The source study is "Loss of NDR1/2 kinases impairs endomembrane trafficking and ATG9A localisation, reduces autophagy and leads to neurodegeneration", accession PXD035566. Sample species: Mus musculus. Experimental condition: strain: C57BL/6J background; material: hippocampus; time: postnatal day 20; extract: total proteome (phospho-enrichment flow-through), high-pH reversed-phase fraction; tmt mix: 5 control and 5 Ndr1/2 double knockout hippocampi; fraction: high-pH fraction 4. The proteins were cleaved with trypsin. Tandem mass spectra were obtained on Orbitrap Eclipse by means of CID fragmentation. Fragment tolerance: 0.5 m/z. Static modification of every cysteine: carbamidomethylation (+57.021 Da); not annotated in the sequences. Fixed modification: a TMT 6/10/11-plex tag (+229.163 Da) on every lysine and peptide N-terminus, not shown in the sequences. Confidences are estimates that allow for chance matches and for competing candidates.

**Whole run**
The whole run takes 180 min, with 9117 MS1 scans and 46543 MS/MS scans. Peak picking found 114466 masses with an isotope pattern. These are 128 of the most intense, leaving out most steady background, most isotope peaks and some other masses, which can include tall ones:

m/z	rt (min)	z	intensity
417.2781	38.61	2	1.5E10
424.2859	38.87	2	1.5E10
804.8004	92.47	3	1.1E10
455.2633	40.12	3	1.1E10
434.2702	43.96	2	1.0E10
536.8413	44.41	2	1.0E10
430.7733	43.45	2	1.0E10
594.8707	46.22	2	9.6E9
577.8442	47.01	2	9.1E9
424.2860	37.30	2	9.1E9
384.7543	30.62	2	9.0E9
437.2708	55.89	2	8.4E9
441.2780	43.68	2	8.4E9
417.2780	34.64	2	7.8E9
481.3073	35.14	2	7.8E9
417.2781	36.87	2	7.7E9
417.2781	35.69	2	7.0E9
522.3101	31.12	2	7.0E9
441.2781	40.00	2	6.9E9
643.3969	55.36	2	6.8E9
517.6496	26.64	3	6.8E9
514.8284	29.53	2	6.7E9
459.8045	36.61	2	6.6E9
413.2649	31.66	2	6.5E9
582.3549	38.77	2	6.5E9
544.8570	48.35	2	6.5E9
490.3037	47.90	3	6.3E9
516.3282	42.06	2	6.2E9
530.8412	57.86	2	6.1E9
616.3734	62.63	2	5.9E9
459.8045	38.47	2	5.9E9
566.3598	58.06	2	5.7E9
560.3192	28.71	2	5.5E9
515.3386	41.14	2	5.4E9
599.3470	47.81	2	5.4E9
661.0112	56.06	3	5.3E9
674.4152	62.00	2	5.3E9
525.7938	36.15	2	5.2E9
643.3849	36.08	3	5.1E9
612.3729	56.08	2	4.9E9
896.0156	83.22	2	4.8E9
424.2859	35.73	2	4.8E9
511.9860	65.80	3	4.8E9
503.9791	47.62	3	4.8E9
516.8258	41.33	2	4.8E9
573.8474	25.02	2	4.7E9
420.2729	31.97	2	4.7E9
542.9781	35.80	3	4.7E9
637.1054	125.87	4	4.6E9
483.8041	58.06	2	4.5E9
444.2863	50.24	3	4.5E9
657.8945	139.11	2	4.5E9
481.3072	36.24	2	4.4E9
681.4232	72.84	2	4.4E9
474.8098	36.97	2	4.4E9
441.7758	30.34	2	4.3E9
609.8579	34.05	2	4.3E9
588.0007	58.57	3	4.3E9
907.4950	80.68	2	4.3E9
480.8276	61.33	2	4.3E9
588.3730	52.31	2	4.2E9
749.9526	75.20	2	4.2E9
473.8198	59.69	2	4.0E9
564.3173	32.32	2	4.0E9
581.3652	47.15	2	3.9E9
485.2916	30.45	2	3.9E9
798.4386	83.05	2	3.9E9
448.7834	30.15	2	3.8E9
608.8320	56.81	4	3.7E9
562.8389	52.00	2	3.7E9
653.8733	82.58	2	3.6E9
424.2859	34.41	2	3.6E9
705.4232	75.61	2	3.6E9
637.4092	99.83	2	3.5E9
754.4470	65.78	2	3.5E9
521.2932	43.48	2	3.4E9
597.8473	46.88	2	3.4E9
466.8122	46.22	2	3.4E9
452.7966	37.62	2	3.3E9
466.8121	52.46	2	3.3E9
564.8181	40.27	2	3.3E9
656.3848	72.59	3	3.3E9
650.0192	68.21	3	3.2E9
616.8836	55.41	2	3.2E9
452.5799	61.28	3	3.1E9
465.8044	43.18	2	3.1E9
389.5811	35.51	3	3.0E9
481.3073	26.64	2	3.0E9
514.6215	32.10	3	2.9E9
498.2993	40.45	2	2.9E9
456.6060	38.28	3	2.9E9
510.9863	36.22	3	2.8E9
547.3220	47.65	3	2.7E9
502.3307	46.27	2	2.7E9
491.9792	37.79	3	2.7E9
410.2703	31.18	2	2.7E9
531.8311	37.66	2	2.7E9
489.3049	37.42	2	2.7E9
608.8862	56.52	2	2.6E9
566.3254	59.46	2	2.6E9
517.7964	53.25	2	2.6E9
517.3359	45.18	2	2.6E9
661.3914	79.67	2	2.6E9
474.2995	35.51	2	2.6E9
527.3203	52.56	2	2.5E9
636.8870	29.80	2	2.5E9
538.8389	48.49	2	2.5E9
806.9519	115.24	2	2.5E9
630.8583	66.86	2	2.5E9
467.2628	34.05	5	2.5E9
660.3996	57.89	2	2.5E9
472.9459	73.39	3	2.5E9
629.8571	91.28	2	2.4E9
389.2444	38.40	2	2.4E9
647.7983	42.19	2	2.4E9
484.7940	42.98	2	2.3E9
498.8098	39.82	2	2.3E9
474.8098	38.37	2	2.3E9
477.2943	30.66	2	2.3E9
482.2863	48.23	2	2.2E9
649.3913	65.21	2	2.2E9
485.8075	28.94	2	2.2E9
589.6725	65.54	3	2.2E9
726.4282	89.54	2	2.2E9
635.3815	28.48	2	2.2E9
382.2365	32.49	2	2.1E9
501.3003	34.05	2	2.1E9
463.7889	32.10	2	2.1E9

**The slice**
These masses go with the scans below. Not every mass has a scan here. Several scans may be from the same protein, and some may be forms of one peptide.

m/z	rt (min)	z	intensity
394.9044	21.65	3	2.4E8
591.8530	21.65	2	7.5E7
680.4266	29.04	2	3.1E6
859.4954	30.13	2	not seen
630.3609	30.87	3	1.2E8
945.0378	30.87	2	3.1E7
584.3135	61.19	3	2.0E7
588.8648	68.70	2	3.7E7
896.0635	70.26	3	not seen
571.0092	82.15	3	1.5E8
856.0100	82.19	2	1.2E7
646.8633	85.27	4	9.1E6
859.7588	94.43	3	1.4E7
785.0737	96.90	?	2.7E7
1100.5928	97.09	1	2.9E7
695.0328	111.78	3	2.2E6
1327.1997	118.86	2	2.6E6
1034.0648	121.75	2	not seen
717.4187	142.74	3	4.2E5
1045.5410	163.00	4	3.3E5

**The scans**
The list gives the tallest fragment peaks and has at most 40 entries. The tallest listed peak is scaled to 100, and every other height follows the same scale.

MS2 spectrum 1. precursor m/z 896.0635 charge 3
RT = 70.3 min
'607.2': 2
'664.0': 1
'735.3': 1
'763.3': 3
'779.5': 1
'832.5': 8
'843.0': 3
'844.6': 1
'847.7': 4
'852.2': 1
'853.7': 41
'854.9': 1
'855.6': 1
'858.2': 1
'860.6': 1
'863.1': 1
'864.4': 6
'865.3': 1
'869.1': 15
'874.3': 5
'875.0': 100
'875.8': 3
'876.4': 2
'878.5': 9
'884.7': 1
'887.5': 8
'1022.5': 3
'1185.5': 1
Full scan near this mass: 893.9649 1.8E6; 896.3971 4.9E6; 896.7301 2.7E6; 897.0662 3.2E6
Peak annotations: 832.5 [y11++] | 1022.5 [b7+] | 875.0 [b13++]
Potential peptides:
1. NQCFGGEYMGEVFDHM[Dioxidation]M[Oxidation]K | 0.10
2. NQCFGGEYM[Oxidation]GEVFDHM[Dioxidation]MK | 0.10
3. NQCFGGEYM[Oxidation]GEVFDHMM[Dioxidation]K | 0.10

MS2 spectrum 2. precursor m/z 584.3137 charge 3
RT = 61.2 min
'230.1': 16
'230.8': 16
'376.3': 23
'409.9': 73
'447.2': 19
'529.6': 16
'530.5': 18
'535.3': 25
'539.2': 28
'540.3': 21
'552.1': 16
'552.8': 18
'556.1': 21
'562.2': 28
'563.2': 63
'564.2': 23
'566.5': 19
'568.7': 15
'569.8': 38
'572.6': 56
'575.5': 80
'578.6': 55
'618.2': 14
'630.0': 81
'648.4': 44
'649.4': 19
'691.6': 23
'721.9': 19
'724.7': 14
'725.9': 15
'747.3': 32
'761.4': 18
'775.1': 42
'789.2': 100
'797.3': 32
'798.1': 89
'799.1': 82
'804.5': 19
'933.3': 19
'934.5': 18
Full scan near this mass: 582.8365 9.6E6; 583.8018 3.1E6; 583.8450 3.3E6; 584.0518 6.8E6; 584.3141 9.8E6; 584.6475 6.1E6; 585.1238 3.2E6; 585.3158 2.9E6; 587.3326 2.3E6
Peak annotations: 230.8 [y3++] | 409.9 [y6++] | 552.1 [y9++] | 725.9 [y12++] | 535.3 [b3+] | 648.4 [b4+] | 747.3 [b5+] | 804.5 [b6+] | 933.3 [b7+] | 724.7 [b11++] | 789.2 [b12++] | 578.6 [parent-H2O+++] | 649.4 [b4+ M+1]
Potential peptides:
1. AFSLVGETQERER | 0.99

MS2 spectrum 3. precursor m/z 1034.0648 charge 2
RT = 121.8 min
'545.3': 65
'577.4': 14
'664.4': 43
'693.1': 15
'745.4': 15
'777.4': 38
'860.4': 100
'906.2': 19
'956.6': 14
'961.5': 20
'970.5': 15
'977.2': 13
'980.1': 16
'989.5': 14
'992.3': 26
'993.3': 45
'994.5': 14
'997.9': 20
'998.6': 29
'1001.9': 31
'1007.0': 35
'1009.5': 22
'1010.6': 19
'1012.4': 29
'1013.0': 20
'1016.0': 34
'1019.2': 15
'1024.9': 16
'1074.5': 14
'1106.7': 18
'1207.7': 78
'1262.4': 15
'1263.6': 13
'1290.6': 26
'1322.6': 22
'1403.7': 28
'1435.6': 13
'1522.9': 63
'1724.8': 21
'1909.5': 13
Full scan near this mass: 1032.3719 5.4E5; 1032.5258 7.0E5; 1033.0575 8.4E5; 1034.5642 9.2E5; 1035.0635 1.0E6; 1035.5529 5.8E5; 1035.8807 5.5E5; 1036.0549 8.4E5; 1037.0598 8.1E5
Peak annotations: 577.4 [y3+] | 664.4 [y4+] | 777.4 [y5+] | 906.2 [y6+] | 993.3 [y7+] | 1106.7 [y8+] | 1207.7 [y9+] | 1322.6 [y10+] | 1435.6 [y11+] | 1522.9 [y12+] | 1724.8 [y14+] | 545.3 [b3+] | 745.4 [b5+] | 860.4 [b6+] | 961.5 [b7+] | 1074.5 [b8+] | 1290.6 [b10+] | 1403.7 [b11+] | 1024.9 [parent-H2O++]
Potential peptides:
1. LSDSLDTLSEISSNK | 0.99

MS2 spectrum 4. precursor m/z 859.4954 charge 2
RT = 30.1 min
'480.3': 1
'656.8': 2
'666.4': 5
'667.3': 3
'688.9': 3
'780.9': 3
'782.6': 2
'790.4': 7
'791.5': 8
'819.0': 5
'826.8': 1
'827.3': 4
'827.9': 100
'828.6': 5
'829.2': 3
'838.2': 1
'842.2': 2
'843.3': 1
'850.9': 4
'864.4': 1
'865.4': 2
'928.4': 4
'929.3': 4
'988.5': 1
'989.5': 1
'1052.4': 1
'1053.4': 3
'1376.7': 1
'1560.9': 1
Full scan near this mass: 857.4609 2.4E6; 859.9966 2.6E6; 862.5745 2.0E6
Peak annotations: 790.4 [y3+] | 480.3 [b2+] | 666.4 [b4+] | 928.4 [b6+] | 667.3 [b4+ M+1]
Potential peptides:
1. IHADM[Oxidation]DGKK | 0.90

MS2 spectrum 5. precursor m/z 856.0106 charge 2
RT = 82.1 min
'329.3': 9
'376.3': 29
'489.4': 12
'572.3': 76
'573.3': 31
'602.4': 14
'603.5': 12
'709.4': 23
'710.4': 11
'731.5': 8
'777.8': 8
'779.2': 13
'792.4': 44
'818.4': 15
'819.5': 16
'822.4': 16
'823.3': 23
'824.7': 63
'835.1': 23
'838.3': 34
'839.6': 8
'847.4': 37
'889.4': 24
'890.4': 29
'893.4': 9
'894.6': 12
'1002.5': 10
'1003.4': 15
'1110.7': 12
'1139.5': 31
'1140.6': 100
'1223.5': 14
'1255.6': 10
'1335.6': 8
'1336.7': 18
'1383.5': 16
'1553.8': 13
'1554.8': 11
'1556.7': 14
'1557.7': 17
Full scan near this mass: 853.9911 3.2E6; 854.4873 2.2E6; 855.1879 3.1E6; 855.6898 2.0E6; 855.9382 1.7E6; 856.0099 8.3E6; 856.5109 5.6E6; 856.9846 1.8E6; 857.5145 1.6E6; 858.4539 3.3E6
Peak annotations: 376.3 [y1+] | 489.4 [y2+] | 602.4 [y3+] | 731.5 [y4+] | 818.4 [y5+] | 889.4 [y6+] | 1002.5 [y7+] | 1139.5 [y8+] | 329.3 [b1+] | 572.3 [b3+] | 709.4 [b4+] | 822.4 [b5+] | 893.4 [b6+] | 1335.6 [b10+] | 847.4 [parent-H2O++] | 573.3 [b3+ M+1] | 710.4 [b4+ M+1]
Potential peptides:
1. VQDHIASELLK | 0.99

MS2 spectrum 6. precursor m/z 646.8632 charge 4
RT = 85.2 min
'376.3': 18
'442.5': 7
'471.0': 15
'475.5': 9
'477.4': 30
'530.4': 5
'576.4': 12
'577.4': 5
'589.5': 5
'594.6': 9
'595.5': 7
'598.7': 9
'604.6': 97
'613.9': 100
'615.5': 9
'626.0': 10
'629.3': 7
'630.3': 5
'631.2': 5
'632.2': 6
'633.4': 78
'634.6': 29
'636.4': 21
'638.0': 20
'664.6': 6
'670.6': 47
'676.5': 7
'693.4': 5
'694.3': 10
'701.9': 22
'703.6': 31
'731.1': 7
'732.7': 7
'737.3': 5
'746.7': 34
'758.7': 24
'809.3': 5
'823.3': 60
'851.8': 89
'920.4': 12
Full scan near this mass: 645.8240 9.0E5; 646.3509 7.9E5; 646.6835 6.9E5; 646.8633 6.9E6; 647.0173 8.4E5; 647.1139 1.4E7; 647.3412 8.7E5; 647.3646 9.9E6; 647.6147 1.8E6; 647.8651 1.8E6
Peak annotations: 376.3 [y1+] | 477.4 [y2+] | 576.4 [y3+] | 633.4 [y4+] | 746.7 [y5+] | 442.5 [y6++] | 471.0 [y7++] | 604.6 [y15+++] | 638.0 [y16+++] | 530.4 [b8++] | 701.9 [b11++] | 758.7 [b12++] | 823.3 [b13++] | 851.8 [b14++] | 920.4 [b15++] | 613.9 [b15+++] | 670.6 [b17+++] | 703.6 [b18+++] | 615.5 [y4-H2O+] | 636.4 [b10-H2O++] | 577.4 [y3+ M+1]
Potential peptides:
1. RTGETGVEETILEGHLGVTK | 0.99

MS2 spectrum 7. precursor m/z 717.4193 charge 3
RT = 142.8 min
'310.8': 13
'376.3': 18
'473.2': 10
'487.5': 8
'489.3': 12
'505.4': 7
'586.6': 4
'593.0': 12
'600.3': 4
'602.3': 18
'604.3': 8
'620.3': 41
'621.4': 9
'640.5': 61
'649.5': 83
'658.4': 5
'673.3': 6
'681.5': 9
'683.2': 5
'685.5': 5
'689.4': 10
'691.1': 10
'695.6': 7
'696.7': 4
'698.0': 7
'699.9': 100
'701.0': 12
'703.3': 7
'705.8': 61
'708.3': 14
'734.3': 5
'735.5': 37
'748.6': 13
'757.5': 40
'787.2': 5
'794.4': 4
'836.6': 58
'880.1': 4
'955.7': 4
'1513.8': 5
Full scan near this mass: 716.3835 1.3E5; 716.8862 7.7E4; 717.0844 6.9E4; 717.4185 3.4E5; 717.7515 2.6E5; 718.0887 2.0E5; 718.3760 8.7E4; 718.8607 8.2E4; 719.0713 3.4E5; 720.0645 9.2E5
Peak annotations: 376.3 [y1+] | 489.3 [y2+] | 602.3 [y3+] | 836.6 [y5+] | 473.2 [b2+]
Potential peptides:
1. NEAKNDALSM[Oxidation]IIK | 0.98

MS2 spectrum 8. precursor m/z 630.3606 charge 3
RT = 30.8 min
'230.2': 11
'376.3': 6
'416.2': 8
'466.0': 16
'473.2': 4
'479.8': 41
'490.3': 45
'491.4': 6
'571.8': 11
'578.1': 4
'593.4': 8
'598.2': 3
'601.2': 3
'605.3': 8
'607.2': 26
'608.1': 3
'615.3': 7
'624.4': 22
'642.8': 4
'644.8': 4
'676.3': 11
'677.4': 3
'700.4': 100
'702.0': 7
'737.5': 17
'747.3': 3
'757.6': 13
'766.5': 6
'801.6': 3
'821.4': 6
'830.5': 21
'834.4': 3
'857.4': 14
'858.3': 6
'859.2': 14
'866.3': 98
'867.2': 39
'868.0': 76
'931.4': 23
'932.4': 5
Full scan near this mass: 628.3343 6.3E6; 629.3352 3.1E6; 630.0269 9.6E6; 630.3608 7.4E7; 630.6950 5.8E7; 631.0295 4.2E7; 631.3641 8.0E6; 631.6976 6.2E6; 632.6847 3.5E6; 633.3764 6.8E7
Peak annotations: 376.3 [y1+] | 490.3 [y2+] | 605.3 [y3+] | 676.3 [y4+] | 747.3 [y5+] | 834.4 [y6+] | 931.4 [y7+] | 466.0 [y7++] | 644.8 [y8++] | 702.0 [y9++] | 737.5 [y10++] | 416.2 [b2+] | 601.2 [b4+] | 479.8 [b5++] | 571.8 [b7++] | 607.2 [b8++] | 642.8 [b9++] | 700.4 [b10++] | 757.6 [b11++] | 473.2 [y2-NH3+] | 624.4 [parent-H2O+++] | 491.4 [y2+ M+1] | 677.4 [y4+ M+1] | 932.4 [y7+ M+1]
Potential peptides:
1. GEANKPSAADNK | 0.99

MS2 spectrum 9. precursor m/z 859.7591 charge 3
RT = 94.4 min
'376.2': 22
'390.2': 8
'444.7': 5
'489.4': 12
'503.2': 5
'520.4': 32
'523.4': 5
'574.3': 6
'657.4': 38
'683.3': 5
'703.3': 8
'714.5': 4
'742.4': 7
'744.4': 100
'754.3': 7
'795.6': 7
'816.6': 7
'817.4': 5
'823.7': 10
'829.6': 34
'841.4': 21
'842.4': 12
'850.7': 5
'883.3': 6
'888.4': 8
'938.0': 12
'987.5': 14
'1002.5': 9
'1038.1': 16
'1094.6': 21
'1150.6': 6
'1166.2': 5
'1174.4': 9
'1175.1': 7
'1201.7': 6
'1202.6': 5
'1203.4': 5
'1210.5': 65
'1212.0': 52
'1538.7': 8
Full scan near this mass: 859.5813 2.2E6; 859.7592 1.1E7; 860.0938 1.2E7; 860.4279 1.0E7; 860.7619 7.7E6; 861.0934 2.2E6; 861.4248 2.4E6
Peak annotations: 376.2 [y1+] | 523.4 [y2+] | 683.3 [y3+] | 754.3 [y4+] | 883.3 [y5+] | 520.4 [y6++] | 657.4 [y8++] | 714.5 [y9++] | 938.0 [y13++] | 1002.5 [y14++] | 1038.1 [y15++] | 1094.6 [y16++] | 390.2 [b1+] | 503.2 [b2+] | 574.3 [b3+] | 703.3 [b4+] | 888.4 [b6+] | 444.7 [b6++] | 987.5 [b7+] | 1150.6 [b8+] | 1538.7 [b11+]
Potential peptides:
1. CLAENAVYLCDREACFK | 0.99

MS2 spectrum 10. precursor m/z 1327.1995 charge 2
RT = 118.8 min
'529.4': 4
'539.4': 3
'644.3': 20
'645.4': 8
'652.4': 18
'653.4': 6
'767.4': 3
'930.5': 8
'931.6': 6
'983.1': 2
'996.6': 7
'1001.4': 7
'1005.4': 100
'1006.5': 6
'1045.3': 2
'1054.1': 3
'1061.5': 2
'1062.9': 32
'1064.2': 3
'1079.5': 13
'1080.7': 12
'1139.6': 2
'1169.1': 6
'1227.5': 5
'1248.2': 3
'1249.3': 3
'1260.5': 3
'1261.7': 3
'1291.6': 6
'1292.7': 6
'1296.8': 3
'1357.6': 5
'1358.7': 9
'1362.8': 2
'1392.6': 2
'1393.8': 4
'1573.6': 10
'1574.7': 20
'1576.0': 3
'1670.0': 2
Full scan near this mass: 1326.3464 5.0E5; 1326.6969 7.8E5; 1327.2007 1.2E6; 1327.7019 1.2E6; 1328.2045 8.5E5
Peak annotations: -
Potential peptides: not identified

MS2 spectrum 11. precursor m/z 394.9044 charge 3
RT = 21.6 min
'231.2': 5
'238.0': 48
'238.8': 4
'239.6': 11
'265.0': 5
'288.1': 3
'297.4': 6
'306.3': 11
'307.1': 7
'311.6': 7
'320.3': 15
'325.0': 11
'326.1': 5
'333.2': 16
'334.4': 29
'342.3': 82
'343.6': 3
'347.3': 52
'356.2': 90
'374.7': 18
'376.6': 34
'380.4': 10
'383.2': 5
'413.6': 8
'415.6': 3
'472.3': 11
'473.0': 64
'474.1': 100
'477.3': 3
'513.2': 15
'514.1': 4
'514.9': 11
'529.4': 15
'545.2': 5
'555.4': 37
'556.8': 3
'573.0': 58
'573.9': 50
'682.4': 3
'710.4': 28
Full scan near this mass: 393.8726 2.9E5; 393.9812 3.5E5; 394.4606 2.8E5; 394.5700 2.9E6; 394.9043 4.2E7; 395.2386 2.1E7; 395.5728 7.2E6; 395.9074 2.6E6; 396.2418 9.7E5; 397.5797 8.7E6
Peak annotations: 473.0 [y2+] | 238.0 [y4+++] | 472.3 [b3+] | 710.4 [b5+] | 356.2 [y4++ or b5++]
Potential peptides:
1. ANGTHPK | 0.98

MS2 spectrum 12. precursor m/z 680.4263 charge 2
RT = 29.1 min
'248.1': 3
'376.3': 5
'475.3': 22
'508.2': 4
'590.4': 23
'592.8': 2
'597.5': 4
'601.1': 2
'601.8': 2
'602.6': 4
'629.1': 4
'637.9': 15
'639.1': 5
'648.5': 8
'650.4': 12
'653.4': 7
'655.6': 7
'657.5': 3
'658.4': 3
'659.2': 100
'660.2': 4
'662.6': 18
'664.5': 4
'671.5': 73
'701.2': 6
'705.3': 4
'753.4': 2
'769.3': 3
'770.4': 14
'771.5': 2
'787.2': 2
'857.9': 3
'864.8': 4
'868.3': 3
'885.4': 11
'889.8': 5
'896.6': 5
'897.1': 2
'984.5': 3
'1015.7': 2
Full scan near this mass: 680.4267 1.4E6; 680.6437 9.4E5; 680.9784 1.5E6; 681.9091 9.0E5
Peak annotations: 376.3 [y1+] | 475.3 [y2+] | 590.4 [y3+] | 705.3 [y4+] | 770.4 [b4+] | 885.4 [b5+] | 984.5 [b6+] | 753.4 [b4-NH3+] | 868.3 [b5-NH3+] | 671.5 [parent-H2O++] | 771.5 [b4+ M+1]
Potential peptides:
1. RIRDDVK | 0.98

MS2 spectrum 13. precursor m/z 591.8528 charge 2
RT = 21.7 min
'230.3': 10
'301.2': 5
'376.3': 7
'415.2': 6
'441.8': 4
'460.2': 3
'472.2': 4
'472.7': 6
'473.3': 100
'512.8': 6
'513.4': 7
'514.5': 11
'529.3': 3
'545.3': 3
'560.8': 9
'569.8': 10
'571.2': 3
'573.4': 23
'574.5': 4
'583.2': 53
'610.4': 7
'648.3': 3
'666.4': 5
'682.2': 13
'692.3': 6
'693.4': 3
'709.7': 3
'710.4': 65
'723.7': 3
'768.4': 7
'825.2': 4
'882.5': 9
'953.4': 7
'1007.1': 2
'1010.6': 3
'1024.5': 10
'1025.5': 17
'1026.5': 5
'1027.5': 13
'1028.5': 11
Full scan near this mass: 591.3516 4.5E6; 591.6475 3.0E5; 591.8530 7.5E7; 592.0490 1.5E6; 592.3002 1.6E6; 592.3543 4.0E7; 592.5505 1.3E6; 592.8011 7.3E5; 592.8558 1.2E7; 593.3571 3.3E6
Same neutral mass as scan 11, in a different charge state and at about the same time. Shared peaks include scan 11's b3+, b5+ and y2+.
Peak annotations: 376.3 [y1+] | 473.3 [y2+] | 610.4 [y3+] | 768.4 [y5+] | 882.5 [y6+] | 441.8 [y6++] | 301.2 [b1+] | 415.2 [b2+] | 472.2 [b3+] | 573.4 [b4+] | 710.4 [b5+] | 692.3 [b5-H2O+] | 545.3 [a4+] | 583.2 [parent-H2O++] | 574.5 [b4+ M+1]
Potential peptides:
1. ANGTHPK | 0.99

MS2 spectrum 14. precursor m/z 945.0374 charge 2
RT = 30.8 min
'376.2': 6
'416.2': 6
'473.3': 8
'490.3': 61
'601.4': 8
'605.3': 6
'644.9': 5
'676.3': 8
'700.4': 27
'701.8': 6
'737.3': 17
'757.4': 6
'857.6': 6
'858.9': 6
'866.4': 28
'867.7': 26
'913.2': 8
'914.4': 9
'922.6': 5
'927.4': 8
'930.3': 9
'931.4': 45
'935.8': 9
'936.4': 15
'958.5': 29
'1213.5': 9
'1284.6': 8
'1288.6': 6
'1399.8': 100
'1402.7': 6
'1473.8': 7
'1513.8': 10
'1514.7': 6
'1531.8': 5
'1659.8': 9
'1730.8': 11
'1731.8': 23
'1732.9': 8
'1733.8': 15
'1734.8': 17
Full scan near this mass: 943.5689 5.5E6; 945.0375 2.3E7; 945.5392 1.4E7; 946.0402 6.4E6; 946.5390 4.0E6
Same neutral mass as scan 8, at another charge and at about the same time. The peaks in common include scan 8's y1+, y2+, y3+, y4+, y7+, y8++, y9++ and y10++.
Peak annotations: 376.2 [y1+] | 490.3 [y2+] | 605.3 [y3+] | 676.3 [y4+] | 931.4 [y7+] | 1288.6 [y8+] | 644.9 [y8++] | 1402.7 [y9+] | 701.8 [y9++] | 1473.8 [y10+] | 737.3 [y10++] | 416.2 [b2+] | 601.4 [b4+] | 958.5 [b5+] | 1213.5 [b8+] | 1284.6 [b9+] | 1399.8 [b10+] | 700.4 [b10++] | 1513.8 [b11+] | 757.4 [b11++] | 473.3 [y2-NH3+] | 914.4 [y7-NH3+] | 935.8 [parent-H2O++] | 1514.7 [b11+ M+1]
Potential peptides:
1. GEANKPSAADNK | 0.99

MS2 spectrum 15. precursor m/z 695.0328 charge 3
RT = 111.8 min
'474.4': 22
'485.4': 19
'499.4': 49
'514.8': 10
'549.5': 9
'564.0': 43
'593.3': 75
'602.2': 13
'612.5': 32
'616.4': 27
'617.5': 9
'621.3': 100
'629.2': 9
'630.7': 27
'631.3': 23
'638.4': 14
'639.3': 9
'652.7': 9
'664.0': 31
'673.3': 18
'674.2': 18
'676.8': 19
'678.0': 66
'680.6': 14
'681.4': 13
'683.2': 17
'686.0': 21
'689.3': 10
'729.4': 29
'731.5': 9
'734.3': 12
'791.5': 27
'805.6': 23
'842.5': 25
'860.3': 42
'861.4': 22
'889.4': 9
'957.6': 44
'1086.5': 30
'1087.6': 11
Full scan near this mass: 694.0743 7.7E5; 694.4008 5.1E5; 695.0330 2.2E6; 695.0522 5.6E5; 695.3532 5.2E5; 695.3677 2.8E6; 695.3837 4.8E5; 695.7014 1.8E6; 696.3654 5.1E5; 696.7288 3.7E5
Peak annotations: 616.4 [y5+] | 729.4 [y6+] | 842.5 [y7+] | 957.6 [y8+] | 1086.5 [y9+] | 612.5 [y10++] | 676.8 [y11++] | 805.6 [y13++] | 474.4 [b2+] | 860.3 [b5+] | 499.4 [b6++] | 564.0 [b7++] | 621.3 [b8++] | 678.0 [b9++] | 734.3 [b10++] | 791.5 [b11++] | 889.4 [b13-H2O++] | 689.3 [parent-H2O+++] | 617.5 [y5+ M+1] | 861.4 [b5+ M+1] | 1087.6 [y9+ M+1]
Potential peptides:
1. MIPCEHEDLLNITLR | 0.99

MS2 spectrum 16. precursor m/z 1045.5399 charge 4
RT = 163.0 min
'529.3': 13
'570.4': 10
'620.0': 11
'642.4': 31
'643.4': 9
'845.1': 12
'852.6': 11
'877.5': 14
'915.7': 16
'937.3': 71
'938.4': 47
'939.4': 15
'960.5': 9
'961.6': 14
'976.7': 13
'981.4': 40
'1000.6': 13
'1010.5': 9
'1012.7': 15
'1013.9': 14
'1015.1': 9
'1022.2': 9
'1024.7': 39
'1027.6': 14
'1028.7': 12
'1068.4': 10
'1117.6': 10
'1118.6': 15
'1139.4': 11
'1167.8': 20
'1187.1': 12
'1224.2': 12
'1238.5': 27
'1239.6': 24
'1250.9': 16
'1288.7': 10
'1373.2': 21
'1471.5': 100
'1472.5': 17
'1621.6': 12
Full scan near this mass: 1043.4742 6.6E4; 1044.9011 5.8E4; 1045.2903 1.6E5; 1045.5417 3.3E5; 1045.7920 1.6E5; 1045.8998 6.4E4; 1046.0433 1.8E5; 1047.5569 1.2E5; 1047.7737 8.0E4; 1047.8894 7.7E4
Peak annotations: 937.3 [y8+] | 960.5 [y17++] | 1013.9 [y27+++] | 529.3 [b3+] | 642.4 [b4+] | 852.6 [b6+] | 1010.5 [b8+] | 1139.4 [b9+] | 570.4 [b9++] | 1238.5 [b10+] | 961.6 [b16++] | 1187.1 [b20++] | 1250.9 [b21++] | 1621.6 [b28++] | 643.4 [b4+ M+1] | 938.4 [y8+ M+1] | 1239.6 [b10+ M+1]
Potential peptides:
1. SPDIPLSAEVPTEENLSLHIQEDLSALLPEEAQAHR selected as M+1 | 0.55
2. SPDIPLSAEVPTEEN[Deamidated]LSLHIQEDLSALLPEEAQAHR | 0.30

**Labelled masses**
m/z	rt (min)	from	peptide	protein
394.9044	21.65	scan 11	ANGTHPK	Psd3 (or a close relative)
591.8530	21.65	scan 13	ANGTHPK	Psd3 (or a close relative)
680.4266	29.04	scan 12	RIRDDVK	Usp9x
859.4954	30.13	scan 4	IHADM[Oxidation]DGKK	Psd3
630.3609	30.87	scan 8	GEANKPSAADNK	Map6
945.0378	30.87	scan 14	GEANKPSAADNK	Map6
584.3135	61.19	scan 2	AFSLVGETQERER	Psd3
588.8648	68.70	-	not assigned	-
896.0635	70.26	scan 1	NQCFGGEYMGEVFDHM[Dioxidation]M[Oxidation]K (only a guess)	Usp9x (or a close relative), if the peptide is right
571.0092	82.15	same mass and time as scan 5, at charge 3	VQDHIASELLK	Map6
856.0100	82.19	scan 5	VQDHIASELLK	Map6
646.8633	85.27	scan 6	RTGETGVEETILEGHLGVTK	Usp9x
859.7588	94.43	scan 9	CLAENAVYLCDREACFK	Usp9x
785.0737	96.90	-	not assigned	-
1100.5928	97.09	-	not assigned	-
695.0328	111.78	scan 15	MIPCEHEDLLNITLR	Kifap3
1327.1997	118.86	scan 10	not assigned	-
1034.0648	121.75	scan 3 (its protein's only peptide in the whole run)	LSDSLDTLSEISSNK	Clip4 (rests on one peptide)
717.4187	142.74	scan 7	NEAKNDALSM[Oxidation]IIK	Usp9x
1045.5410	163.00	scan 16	SPDIPLSAEVPTEENLSLHIQEDLSALLPEEAQAHR selected as M+1 (uncertain)	Psd3

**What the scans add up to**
- Scans 2, 4, 11, 13 and 16: 4 peptides of PH and SEC7 domain-containing protein 3 (Psd3, Q2PFD7). These scans cover residues 188-223, 631-643, 746-752 and 785-793 of its 1037 residues. 1 of the peptides could also come from a close relative.
- Scans 5, 8 and 14: 2 peptides of Microtubule-associated protein 6 (Map6, Q7TSJ2). These scans cover residues 471-482 and 663-673 of its 906 residues.
- Scans 6, 7, 9 and 12: 4 peptides of Ubiquitin carboxyl-terminal hydrolase 9X (Usp9x, P70398). These scans cover residues 300-312, 683-699 and 1409-1435 of its 2559 residues. Scan 1 may belong here too.